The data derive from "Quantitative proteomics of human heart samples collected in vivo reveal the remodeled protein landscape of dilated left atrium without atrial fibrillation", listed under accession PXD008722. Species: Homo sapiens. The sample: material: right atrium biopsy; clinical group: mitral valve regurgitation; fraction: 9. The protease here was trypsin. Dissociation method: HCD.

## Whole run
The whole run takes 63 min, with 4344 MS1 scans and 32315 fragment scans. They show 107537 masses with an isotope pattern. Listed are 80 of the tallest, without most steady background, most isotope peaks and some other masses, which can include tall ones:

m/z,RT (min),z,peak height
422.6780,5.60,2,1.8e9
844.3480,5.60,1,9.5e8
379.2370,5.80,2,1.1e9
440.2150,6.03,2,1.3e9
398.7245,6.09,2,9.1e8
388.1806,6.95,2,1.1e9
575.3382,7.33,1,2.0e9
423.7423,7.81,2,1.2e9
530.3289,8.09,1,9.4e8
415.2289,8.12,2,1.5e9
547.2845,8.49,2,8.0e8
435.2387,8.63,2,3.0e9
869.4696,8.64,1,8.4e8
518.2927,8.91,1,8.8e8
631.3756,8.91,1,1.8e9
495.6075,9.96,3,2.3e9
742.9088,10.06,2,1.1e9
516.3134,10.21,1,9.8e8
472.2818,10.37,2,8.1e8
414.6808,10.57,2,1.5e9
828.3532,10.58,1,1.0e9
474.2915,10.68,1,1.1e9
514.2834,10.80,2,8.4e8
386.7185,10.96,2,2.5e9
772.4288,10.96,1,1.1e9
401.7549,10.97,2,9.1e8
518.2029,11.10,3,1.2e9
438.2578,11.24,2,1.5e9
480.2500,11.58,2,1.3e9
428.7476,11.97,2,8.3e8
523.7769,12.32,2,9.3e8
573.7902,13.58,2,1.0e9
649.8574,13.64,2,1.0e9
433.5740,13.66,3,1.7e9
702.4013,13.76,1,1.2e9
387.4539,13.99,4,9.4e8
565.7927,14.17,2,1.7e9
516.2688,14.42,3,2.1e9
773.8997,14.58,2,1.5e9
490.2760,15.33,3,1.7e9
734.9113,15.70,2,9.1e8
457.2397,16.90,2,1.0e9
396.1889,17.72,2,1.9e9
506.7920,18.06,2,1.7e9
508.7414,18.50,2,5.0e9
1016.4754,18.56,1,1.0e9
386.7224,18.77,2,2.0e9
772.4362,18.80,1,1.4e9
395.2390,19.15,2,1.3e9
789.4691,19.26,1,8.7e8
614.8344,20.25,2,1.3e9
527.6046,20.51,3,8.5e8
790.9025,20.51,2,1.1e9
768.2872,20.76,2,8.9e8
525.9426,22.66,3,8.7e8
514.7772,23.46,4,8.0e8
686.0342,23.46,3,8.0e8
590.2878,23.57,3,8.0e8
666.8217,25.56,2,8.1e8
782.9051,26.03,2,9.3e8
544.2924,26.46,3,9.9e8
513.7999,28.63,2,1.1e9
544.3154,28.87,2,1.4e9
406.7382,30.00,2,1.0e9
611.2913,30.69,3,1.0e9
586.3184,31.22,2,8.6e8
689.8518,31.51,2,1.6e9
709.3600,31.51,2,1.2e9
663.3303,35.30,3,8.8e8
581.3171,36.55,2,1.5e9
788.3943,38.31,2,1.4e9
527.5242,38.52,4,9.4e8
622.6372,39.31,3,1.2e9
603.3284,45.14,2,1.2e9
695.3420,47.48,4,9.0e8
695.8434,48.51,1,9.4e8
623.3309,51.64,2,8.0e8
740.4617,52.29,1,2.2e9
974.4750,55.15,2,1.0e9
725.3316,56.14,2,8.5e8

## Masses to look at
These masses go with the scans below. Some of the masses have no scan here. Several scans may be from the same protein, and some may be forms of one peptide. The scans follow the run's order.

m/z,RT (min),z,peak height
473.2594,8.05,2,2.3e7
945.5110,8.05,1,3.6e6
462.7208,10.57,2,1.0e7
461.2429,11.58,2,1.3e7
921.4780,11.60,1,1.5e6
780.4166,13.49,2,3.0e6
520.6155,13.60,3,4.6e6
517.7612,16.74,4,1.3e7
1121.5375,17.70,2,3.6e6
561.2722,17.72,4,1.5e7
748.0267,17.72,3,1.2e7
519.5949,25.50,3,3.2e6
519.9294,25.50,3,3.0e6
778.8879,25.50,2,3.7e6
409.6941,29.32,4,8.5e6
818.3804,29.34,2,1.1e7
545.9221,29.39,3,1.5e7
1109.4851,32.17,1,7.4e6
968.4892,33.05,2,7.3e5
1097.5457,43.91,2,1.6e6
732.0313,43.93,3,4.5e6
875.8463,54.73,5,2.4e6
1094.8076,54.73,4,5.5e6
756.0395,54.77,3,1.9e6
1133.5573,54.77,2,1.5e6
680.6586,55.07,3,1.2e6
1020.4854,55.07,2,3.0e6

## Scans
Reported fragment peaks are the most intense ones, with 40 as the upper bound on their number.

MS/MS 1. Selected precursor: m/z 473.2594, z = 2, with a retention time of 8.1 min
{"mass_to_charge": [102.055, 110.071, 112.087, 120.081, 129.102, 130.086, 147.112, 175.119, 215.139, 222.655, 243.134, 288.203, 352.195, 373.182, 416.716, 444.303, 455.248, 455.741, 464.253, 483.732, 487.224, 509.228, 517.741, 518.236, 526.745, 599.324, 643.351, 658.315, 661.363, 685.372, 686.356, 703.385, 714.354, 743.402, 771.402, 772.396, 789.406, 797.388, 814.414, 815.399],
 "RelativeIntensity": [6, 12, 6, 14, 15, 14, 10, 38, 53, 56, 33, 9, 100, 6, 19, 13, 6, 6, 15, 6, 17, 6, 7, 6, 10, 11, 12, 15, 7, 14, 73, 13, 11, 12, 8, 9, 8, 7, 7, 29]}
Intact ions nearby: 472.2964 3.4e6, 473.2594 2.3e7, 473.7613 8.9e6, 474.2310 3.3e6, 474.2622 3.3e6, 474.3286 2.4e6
Fragment ions: 102.055 imm. E; 112.087 imm. R-NH3; 175.119 y1; 215.139 a2; 243.134 b2; 288.203 y2; 352.195 y6(2+); 416.716 y7(2+); 444.303 y3; 464.253 prec-H2O(2+); 599.324 y5-NH3; 658.315 b6; 685.372 y6-H2O; 686.356 y6-NH3; 703.385 y6; 743.402 a7; 771.402 b7; 814.414 y7-H2O; 815.399 y7-NH3
Candidates, best first:
  LESGDRIR - very strong
From: Myomesin-3 (MYOM3, Q5VTT5)

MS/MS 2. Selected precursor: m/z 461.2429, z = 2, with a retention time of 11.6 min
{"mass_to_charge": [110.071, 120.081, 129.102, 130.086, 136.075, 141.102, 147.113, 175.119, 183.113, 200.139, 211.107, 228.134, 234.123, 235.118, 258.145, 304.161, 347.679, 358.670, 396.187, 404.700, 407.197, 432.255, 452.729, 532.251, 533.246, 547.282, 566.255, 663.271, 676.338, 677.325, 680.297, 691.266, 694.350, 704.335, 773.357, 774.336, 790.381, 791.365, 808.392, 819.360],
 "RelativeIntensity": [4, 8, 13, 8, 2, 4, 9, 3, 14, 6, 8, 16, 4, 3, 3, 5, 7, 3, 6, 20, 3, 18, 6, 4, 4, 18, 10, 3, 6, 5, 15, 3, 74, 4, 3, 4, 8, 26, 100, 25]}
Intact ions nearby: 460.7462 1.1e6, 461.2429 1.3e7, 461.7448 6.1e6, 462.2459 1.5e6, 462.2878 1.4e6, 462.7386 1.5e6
Fragment ions: 120.081 imm. F; 129.102 y1-H2O; 130.086 y1-NH3; 147.113 y1; 200.139 a2; 211.107 b2-NH3; 228.134 b2; 258.145 y2-H2O; 347.679 y5(2+); 396.187 y6-NH3(2+); 404.700 y6(2+); 432.255 y3; 452.729 prec-NH3(2+); 533.246 int(NFDR); 547.282 y4; 676.338 y5-H2O; 677.325 y5-NH3; 694.350 y5; 790.381 y6-H2O; 791.365 y6-NH3; 808.392 y6
Candidates, best first:
  INFDREK - very strong
From: Myomesin-3 (MYOM3, Q5VTT5)

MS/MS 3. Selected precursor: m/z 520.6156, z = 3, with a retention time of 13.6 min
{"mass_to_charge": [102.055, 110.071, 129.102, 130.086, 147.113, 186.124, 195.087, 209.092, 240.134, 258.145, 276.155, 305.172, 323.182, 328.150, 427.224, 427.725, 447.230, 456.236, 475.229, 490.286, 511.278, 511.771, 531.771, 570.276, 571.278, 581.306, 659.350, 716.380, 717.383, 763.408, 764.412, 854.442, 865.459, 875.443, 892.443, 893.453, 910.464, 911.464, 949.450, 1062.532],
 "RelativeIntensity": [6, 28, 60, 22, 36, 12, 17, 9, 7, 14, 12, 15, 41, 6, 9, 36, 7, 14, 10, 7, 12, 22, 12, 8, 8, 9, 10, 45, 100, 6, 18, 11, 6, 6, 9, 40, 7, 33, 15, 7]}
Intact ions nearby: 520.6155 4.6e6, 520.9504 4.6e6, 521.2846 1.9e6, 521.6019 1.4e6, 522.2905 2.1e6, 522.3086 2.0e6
Fragment ions: 475.229 y9(2+); 531.771 y10(2+); 581.306 y11(2+); 659.350 y13(2+); 949.450 y9; 1062.532 y10
Candidates, best first:
  NKGVVLGGC(+57.02)GDKSIR - strong
From: 4-aminobutyrate aminotransferase, mitochondrial (ABAT, P80404)

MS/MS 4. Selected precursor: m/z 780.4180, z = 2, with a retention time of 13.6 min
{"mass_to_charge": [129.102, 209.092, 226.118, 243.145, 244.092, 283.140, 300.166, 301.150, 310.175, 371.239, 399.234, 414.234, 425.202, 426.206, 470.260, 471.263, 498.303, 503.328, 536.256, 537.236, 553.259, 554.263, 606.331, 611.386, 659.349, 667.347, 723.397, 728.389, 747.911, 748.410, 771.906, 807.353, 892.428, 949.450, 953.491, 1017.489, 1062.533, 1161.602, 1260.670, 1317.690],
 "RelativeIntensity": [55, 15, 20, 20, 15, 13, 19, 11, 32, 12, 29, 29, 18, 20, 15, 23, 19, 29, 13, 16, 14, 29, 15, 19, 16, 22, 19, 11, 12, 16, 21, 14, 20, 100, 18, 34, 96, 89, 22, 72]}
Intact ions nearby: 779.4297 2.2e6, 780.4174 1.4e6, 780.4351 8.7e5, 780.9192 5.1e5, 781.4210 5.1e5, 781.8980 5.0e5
Same neutral mass as scan 3, in a different charge state and at about the same time. Recurring here: scan 3's y9, y10 and y13(2+).
Fragment ions: 226.118 b2-NH3; 243.145 b2; 283.140 b3-NH3; 300.166 b3; 301.150 int(GDK); 371.239 a4; 399.234 b4; 498.303 b5; 503.328 y4; 611.386 b6; 659.349 y13(2+); 723.397 y14(2+); 771.906 prec-NH3(2+); 892.428 y8; 949.450 y9; 1062.533 y10; 1161.602 y11; 1260.670 y12; 1317.690 y13
Candidates, best first:
  NKGVVLGGC(+57.02)GDKSIR - very strong
From: 4-aminobutyrate aminotransferase, mitochondrial (ABAT, P80404)

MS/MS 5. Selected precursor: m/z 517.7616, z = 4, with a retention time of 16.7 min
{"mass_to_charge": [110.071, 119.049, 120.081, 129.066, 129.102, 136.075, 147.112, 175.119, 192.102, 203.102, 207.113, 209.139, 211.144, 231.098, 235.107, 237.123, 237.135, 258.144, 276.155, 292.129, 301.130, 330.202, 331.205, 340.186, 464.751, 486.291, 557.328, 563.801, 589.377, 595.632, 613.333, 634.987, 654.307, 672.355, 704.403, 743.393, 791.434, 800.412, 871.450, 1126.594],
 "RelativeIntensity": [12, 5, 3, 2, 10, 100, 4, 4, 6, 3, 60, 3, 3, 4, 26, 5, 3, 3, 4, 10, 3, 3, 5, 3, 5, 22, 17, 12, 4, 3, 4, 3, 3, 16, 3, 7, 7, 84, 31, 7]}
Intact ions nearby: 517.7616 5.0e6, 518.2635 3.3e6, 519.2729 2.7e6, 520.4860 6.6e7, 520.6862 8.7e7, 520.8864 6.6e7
Fragment ions: 110.071 imm. H; 120.081 imm. F; 136.075 imm. Y; 175.119 y1; 237.123 a2; 464.751 y8(2+); 563.801 y10(2+); 589.377 y5; 613.333 y11(2+); 634.987 y16(3+); 704.403 y6; 791.434 y7; 1126.594 y10
Candidates, best first:
  YTEFYHVPTHSDASKKR as its M+2 isotope - strong
From: Isoform 6 of PDZ and LIM domain protein 5 (PDLIM5, Q96HC4-6) (or a close relative)

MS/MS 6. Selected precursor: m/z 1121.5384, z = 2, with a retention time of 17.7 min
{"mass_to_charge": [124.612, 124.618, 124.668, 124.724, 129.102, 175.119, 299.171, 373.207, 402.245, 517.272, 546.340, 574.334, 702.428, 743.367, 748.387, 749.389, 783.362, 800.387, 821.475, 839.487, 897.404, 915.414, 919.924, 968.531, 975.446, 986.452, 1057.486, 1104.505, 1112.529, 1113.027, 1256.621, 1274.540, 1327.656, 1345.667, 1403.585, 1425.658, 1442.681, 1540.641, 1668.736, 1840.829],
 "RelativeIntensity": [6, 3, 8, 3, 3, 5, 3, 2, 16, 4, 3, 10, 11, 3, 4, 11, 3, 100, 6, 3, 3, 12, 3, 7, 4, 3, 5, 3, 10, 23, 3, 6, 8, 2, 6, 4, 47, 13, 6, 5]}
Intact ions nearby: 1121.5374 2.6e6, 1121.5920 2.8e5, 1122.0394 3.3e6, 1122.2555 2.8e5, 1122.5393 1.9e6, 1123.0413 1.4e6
Fragment ions: 175.119 y1; 299.171 int(QGI); 402.245 y3; 517.272 y4; 546.340 a5; 574.334 b5; 702.428 b6; 743.367 y6; 783.362 y7-NH3; 800.387 y7; 821.475 b7-H2O; 839.487 b7; 897.404 y8-H2O; 915.414 y8; 919.924 y16(2+); 968.531 b8; 975.446 y17-NH3(2+); 986.452 y9; 1057.486 y18(2+); 1112.529 prec-H2O(2+); 1113.027 prec-NH3(2+); 1256.621 b10; 1274.540 y11; 1327.656 b11; 1403.585 y12; 1425.658 b12-NH3; 1442.681 b12; 1540.641 y13; 1668.736 y14; 1840.829 b16
Candidates, best first:
  KFQGIKHEC(+57.02)QAN(+0.98)GPEDLNR - very strong
From: Destrin (DSTN, P60981)

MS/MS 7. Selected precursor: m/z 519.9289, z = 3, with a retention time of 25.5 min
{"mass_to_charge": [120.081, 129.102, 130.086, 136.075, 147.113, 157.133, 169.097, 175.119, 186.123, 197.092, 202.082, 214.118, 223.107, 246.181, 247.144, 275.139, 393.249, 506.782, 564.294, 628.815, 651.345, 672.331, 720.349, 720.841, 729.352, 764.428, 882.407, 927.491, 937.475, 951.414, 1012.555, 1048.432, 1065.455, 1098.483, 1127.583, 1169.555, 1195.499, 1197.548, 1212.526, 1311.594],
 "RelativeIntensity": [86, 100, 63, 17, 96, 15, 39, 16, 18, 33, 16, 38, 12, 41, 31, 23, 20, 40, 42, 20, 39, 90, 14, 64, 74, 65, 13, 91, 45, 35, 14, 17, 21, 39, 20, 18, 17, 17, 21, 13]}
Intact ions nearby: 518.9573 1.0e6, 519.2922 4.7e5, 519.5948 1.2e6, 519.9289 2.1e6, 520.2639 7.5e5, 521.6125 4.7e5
Fragment ions: 120.081 imm. F; 129.102 y1-H2O; 130.086 y1-NH3; 136.075 imm. Y; 147.113 y1; 186.123 a2; 197.092 b2-NH3; 202.082 int(NS); 214.118 b2; 246.181 y2; 247.144 int(VF); 393.249 y3; 506.782 y9(2+); 564.294 y10(2+); 628.815 y11(2+); 672.331 y12(2+); 720.349 y13-H2O(2+); 720.841 y13-NH3(2+); 729.352 y13(2+); 1012.555 y9; 1048.432 b10-NH3; 1065.455 b10; 1127.583 y10; 1311.594 b12
Candidates, best first:
  VNSEDSGRYGVFVK as its M+1 isotope - very strong
From: Myomesin-3 (MYOM3, Q5VTT5)

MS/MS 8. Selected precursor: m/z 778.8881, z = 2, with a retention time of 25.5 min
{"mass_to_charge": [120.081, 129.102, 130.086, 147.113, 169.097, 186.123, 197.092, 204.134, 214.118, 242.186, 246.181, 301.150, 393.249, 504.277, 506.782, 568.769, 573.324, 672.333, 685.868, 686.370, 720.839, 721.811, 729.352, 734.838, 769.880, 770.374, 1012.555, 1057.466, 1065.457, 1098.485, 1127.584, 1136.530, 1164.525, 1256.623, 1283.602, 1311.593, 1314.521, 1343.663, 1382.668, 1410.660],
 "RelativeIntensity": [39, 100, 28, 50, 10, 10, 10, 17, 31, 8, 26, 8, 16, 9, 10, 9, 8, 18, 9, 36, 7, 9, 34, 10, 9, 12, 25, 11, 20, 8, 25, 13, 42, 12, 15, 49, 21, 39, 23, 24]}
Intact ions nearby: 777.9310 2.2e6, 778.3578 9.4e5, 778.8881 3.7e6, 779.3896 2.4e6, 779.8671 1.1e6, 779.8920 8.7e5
Fragment ions: 120.081 imm. F; 129.102 y1-H2O; 130.086 y1-NH3; 147.113 y1; 186.123 a2; 197.092 b2-NH3; 214.118 b2; 246.181 y2; 301.150 b3; 393.249 y3; 506.782 y9(2+); 672.333 y12(2+); 720.839 y13-NH3(2+); 729.352 y13(2+); 769.880 prec-H2O(2+); 770.374 prec-NH3(2+); 1012.555 y9; 1065.457 b10; 1127.584 y10; 1136.530 a11; 1164.525 b11; 1256.623 y11; 1283.602 a12; 1311.593 b12; 1343.663 y12; 1382.668 a13; 1410.660 b13
Candidates, best first:
  VNSEDSGRYGVFVK - very strong
From: Myomesin-3 (MYOM3, Q5VTT5)

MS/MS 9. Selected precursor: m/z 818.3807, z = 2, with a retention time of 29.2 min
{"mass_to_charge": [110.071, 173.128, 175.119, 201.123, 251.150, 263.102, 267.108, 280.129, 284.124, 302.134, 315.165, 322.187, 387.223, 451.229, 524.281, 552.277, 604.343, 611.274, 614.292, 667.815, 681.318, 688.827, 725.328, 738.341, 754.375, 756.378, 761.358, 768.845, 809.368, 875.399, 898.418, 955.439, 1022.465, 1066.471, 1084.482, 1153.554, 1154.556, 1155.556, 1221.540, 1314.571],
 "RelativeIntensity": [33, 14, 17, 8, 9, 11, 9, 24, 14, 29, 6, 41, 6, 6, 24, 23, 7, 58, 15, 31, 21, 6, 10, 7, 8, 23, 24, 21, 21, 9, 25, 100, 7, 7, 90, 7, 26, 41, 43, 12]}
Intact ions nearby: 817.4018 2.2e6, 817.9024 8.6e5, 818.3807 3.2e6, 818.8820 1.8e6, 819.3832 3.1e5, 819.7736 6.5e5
Fragment ions: 110.071 imm. H; 175.119 y1; 251.150 int(LH); 267.108 int(HE); 284.124 b3-H2O; 302.134 b3; 322.187 y2; 451.229 y3; 524.281 a5; 552.277 b5; 611.274 y9(2+); 614.292 y4; 667.815 y10(2+); 681.318 b6; 725.328 y11(2+); 738.341 b7; 761.358 y5; 768.845 y12(2+); 809.368 prec-H2O(2+); 875.399 b8; 898.418 y6; 955.439 y7; 1022.465 b9; 1066.471 y8-H2O; 1084.482 y8; 1221.540 y9; 1314.571 b11
Candidates, best first:
  VSDLHEGHFYEFR - very strong
From: Myomesin-3 (MYOM3, Q5VTT5)

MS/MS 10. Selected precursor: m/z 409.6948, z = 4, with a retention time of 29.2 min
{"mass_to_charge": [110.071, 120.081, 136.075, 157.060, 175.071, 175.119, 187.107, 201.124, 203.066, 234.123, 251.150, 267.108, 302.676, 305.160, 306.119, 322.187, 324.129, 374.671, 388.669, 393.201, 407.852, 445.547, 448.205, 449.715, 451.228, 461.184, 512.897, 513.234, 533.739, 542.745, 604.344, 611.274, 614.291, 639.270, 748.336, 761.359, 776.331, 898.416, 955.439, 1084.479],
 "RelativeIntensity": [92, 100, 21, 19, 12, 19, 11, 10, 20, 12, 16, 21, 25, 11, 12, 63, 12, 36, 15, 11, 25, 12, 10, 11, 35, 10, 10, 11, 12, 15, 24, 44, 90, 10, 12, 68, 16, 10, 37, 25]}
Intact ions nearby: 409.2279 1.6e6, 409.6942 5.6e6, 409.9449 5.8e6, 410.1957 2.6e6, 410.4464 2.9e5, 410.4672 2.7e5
Same neutral mass as scan 9, at another charge and at about the same time. Shared peaks include scan 9's y2, y3, y4, y5, y6, y7, y8 and y9(2+).
Fragment ions: 110.071 imm. H; 120.081 imm. F; 136.075 imm. Y; 175.071 int(SD-CO); 175.119 y1; 187.107 b2; 203.066 int(SD); 251.150 int(LH); 267.108 int(HE); 305.160 y2-NH3; 306.119 int(HEG-H2O); 322.187 y2; 324.129 int(HEG); 407.852 y9(3+); 445.547 y10(3+); 449.715 y6(2+); 451.228 y3; 512.897 y12(3+); 513.234 y12(3+) iso1; 533.739 y8-H2O(2+); 542.745 y8(2+); 611.274 y9(2+); 614.291 y4; 761.359 y5; 898.416 y6; 955.439 y7; 1084.479 y8
Candidates, best first:
  VSDLHEGHFYEFR - very strong
From: Myomesin-3 (MYOM3, Q5VTT5)

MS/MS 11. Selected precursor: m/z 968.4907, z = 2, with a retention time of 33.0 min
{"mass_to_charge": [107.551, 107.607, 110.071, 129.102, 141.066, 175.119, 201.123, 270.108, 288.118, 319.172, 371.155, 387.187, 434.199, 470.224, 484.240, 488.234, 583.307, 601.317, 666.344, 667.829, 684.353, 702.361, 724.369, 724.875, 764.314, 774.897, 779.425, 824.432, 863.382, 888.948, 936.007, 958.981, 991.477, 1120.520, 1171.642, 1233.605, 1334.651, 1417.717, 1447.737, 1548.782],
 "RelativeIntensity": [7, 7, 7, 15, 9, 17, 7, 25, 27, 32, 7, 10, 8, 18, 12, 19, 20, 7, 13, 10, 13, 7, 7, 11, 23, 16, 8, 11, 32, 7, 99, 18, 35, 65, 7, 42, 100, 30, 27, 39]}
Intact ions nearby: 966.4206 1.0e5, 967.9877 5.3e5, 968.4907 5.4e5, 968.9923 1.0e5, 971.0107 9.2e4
Fragment ions: 141.066 b2-H2O; 175.119 y1; 201.123 int(VT); 270.108 b3-H2O; 288.118 b3; 319.172 y3; 387.187 b4; 434.199 y4; 470.224 b5-H2O; 488.234 b5; 583.307 b6-H2O; 601.317 b6; 667.829 y12(2+); 684.353 b7-H2O; 702.361 b7; 724.369 y13(2+); 724.875 y13(2+) iso1; 764.314 y7; 774.897 y14(2+); 824.432 y15(2+); 863.382 y8; 888.948 y16(2+); 958.981 prec-H2O(2+); 991.477 y9; 1120.520 y10; 1233.605 y11; 1334.651 y12; 1447.737 y13; 1548.782 y14
Candidates, best first:
  GTEVTITIEKVNSEDSGR as its M+1 isotope - very strong
From: Myomesin-3 (MYOM3, Q5VTT5)

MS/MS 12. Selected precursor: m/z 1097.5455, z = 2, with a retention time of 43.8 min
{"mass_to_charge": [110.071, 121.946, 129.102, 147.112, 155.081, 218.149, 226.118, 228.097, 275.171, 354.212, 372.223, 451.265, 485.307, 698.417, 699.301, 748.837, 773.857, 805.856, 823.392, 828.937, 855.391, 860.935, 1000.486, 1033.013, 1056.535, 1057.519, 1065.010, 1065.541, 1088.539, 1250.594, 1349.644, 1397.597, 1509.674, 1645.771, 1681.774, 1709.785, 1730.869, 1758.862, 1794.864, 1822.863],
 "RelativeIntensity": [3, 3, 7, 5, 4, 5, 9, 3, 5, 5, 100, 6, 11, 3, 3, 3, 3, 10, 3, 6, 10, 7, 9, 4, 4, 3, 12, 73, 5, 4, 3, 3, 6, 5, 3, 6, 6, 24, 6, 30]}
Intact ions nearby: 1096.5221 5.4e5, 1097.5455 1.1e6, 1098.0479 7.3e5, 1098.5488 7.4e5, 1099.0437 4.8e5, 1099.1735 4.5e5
Fragment ions: 129.102 y1-H2O; 147.112 y1; 155.081 int(PG); 218.149 y2; 226.118 int(PGA); 228.097 b3-H2O; 275.171 y3; 354.212 y4-H2O; 372.223 y4; 485.307 y5; 698.417 y7; 699.301 b12(2+); 748.837 b13(2+); 805.856 b14(2+); 828.937 y15-CH4SO(2+); 855.391 b15(2+); 860.935 y15(2+); 1065.541 prec-CH4SO(2+); 1088.539 prec-H2O(2+); 1397.597 b12; 1645.771 b15-CH4SO; 1681.774 a15; 1709.785 b15; 1758.862 b16-CH4SO; 1794.864 a16; 1822.863 b16
Candidates, best first:
  SSALDM(+15.99)ENFRTEVNVLPGAK - strong
From: Inter-alpha-trypsin inhibitor heavy chain H2 (ITIH2, P19823)

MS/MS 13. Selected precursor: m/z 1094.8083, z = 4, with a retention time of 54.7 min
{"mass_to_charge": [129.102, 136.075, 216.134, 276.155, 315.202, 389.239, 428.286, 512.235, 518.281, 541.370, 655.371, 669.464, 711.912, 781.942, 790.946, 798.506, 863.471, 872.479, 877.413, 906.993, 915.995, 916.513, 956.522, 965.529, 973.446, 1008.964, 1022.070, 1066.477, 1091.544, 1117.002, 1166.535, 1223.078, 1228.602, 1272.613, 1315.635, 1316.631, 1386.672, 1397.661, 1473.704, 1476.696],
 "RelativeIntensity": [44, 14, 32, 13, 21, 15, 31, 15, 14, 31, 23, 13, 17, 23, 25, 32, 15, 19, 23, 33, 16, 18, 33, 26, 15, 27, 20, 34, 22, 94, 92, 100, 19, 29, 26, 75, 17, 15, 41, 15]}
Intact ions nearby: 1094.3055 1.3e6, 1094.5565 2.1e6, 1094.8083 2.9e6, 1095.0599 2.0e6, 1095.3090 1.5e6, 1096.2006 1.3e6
Fragment ions: 129.102 y1-H2O; 136.075 imm. Y; 216.134 b2; 276.155 y2; 315.202 b3; 389.239 y3; 428.286 b4; 512.235 int(PGLED); 518.281 y4; 541.370 b5; 655.371 b12(2+); 669.464 b6; 711.912 b13(2+); 781.942 b15-H2O(2+); 790.946 b15(2+); 798.506 b7; 863.471 b16-H2O(2+); 872.479 b16(2+); 877.413 y7; 906.993 b17-H2O(2+); 915.995 b17(2+); 956.522 b18-H2O(2+); 965.529 b18(2+); 973.446 y17(2+); 1008.964 y18(2+); 1022.070 b19(2+); 1066.477 y19(2+); 1091.544 y9; 1117.002 y20(2+); 1166.535 y21(2+); 1223.078 y22(2+); 1228.602 y10; 1272.613 y23(2+); 1315.635 y11; 1316.631 y11 iso1; 1386.672 y12; 1397.661 y25(2+); 1473.704 y13; 1476.696 y27(2+)
Candidates, best first:
  SKVILKEPGLEDLGTYSVIVTDADEDISASHTLTEEELEK as its M+2 isotope - very strong
From: Myomesin-3 (MYOM3, Q5VTT5)

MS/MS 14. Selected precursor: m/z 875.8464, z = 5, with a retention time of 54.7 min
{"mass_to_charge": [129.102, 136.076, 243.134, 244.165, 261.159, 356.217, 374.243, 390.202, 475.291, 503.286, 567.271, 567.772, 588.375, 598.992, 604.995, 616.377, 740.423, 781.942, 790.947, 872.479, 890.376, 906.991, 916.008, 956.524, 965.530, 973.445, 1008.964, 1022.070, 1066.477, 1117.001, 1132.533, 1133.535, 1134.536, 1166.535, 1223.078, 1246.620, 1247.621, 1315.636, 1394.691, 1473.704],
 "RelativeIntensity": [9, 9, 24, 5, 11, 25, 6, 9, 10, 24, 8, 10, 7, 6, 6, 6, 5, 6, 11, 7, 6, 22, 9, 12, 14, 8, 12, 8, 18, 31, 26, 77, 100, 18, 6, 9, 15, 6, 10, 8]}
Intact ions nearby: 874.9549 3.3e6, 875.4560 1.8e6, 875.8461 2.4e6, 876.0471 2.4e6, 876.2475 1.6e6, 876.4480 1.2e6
Fragment ions: 129.102 y1-H2O; 136.076 imm. Y; 740.423 b14(2+); 781.942 b15-H2O(2+); 790.947 b15(2+); 872.479 b16(2+); 906.991 b17-H2O(2+); 956.524 b18-H2O(2+); 965.530 b18(2+); 973.445 y17(2+); 1008.964 y18(2+); 1022.070 b19(2+); 1066.477 y19(2+); 1117.001 y20(2+); 1166.535 y21(2+); 1223.078 y22(2+); 1315.636 y11; 1473.704 y13
Candidates, best first:
  SKVILKEPGLEDLGTYSVIVTDADEDISASHTLTEEELEK as its M+1 isotope - strong
From: Myomesin-3 (MYOM3, Q5VTT5)

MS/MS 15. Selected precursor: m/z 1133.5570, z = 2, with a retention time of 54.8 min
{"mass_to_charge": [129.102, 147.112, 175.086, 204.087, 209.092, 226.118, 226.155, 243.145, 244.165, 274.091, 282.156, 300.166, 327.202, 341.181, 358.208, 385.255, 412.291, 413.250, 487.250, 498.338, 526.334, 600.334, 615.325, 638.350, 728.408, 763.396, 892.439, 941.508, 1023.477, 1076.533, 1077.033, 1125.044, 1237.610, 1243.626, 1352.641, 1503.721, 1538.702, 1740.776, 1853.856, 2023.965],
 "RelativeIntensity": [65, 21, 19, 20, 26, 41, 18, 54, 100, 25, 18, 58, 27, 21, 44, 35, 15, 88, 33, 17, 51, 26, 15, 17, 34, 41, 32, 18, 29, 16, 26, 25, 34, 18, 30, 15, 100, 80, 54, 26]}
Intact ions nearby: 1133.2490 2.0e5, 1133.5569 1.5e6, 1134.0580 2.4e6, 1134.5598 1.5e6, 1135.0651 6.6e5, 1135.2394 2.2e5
Fragment ions: 129.102 y1-H2O; 147.112 y1; 226.118 b2-NH3; 226.155 y2-H2O; 243.145 b2; 244.165 y2; 282.156 b3-H2O; 300.166 b3; 341.181 y3-NH3; 358.208 y3; 385.255 a4; 412.291 int(KGII); 413.250 b4; 487.250 y4; 498.338 a5; 526.334 b5; 600.334 y5; 728.408 b6; 763.396 y6; 892.439 y7; 1023.477 y8; 1076.533 y18(2+); 1077.033 y18(2+) iso1; 1125.044 prec-NH3(2+); 1237.610 y10; 1243.626 b11; 1352.641 y11; 1503.721 b13; 1538.702 y13; 1740.776 y14; 1853.856 y15; 2023.965 y17
Candidates, best first:
  NKGIIW(+15.99)GEDTLMEYLENPK - very strong
From: Cytochrome c (CYCS, P99999)

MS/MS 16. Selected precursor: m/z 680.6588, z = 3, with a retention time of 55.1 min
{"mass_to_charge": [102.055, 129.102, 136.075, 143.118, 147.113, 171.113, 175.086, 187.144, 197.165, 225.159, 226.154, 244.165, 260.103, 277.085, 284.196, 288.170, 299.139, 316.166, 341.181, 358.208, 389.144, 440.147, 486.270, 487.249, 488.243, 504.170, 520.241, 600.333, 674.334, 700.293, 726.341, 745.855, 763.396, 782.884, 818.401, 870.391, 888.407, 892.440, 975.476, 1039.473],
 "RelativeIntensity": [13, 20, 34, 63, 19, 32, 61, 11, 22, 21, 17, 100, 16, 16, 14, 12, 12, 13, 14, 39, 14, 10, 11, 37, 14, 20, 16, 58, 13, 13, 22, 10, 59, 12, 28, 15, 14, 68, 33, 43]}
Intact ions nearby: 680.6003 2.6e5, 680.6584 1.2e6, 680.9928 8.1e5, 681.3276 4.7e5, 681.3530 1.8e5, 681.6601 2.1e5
Compared with scan 15, this peptide measures about 226.14 Da lighter. Recurring here: that scan's y1, y2, y3, y4, y5, y6 and y7.
Fragment ions: 102.055 imm. E; 129.102 y1-H2O; 136.075 imm. Y; 143.118 a2; 147.113 y1; 171.113 b2; 226.154 y2-H2O; 244.165 y2; 260.103 int(W(+15.99)G); 277.085 int(M(+15.99)E); 284.196 b3; 288.170 int(IW(+15.99)-CO); 316.166 int(IW(+15.99)); 341.181 y3-NH3; 358.208 y3; 389.144 int(W(+15.99)GE); 440.147 int(M(+15.99)EY); 486.270 b4; 487.249 y4; 488.243 y8-CH4SO(2+); 504.170 int(W(+15.99)GED); 520.241 y8(2+); 600.333 y5; 763.396 y6; 870.391 b8-H2O; 888.407 b8; 892.440 y7; 975.476 y8-CH4SO; 1039.473 y8
Candidates, best first:
  GIIW(+15.99)GEDTLM(+15.99)EYLENPK - strong
From: Cytochrome c (CYCS, P99999)

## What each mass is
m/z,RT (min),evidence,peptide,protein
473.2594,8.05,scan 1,LESGDRIR,MYOM3
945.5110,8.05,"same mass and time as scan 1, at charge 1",LESGDRIR,MYOM3
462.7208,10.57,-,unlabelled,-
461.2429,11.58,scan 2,INFDREK,MYOM3
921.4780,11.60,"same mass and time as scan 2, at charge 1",INFDREK,MYOM3
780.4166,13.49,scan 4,NKGVVLGGC(+57.02)GDKSIR,ABAT
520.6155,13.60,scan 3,NKGVVLGGC(+57.02)GDKSIR,ABAT
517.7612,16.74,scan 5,YTEFYHVPTHSDASKKR as its M+2 isotope,PDLIM5 (or a close relative)
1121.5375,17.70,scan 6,KFQGIKHEC(+57.02)QAN(+0.98)GPEDLNR,DSTN
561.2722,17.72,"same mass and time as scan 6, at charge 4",KFQGIKHEC(+57.02)QAN(+0.98)GPEDLNR,DSTN
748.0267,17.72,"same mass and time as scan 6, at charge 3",KFQGIKHEC(+57.02)QAN(+0.98)GPEDLNR,DSTN
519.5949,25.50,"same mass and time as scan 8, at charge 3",VNSEDSGRYGVFVK,MYOM3
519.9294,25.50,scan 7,VNSEDSGRYGVFVK as its M+1 isotope,MYOM3
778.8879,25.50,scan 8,VNSEDSGRYGVFVK,MYOM3
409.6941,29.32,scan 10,VSDLHEGHFYEFR,MYOM3
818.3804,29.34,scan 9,VSDLHEGHFYEFR,MYOM3
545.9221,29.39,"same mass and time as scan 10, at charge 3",VSDLHEGHFYEFR,MYOM3
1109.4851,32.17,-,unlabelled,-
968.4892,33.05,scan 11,GTEVTITIEKVNSEDSGR as its M+1 isotope,MYOM3
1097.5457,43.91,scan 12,SSALDM(+15.99)ENFRTEVNVLPGAK,ITIH2
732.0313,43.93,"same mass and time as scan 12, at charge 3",SSALDM(+15.99)ENFRTEVNVLPGAK,ITIH2
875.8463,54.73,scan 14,SKVILKEPGLEDLGTYSVIVTDADEDISASHTLTEEELEK as its M+1 isotope,MYOM3
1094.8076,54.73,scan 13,SKVILKEPGLEDLGTYSVIVTDADEDISASHTLTEEELEK as its M+2 isotope,MYOM3
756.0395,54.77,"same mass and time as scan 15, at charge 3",NKGIIW(+15.99)GEDTLMEYLENPK,CYCS
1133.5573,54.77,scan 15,NKGIIW(+15.99)GEDTLMEYLENPK,CYCS
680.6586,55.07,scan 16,GIIW(+15.99)GEDTLM(+15.99)EYLENPK,CYCS
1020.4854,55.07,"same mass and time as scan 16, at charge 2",GIIW(+15.99)GEDTLM(+15.99)EYLENPK,CYCS

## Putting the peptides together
- Scans 1, 2, 7, 8, 9, 10, 11, 13 and 14: 6 peptides of Myomesin-3 (MYOM3, Q5VTT5). These scans cover residues 761-773, 954-993, 1054-1060, 1261-1268 and 1387-1410 of its 1437 residues.
- Scans 15 and 16: 2 peptides of Cytochrome c (CYCS, P99999). These scans cover residues 55-73 of its 105 residues.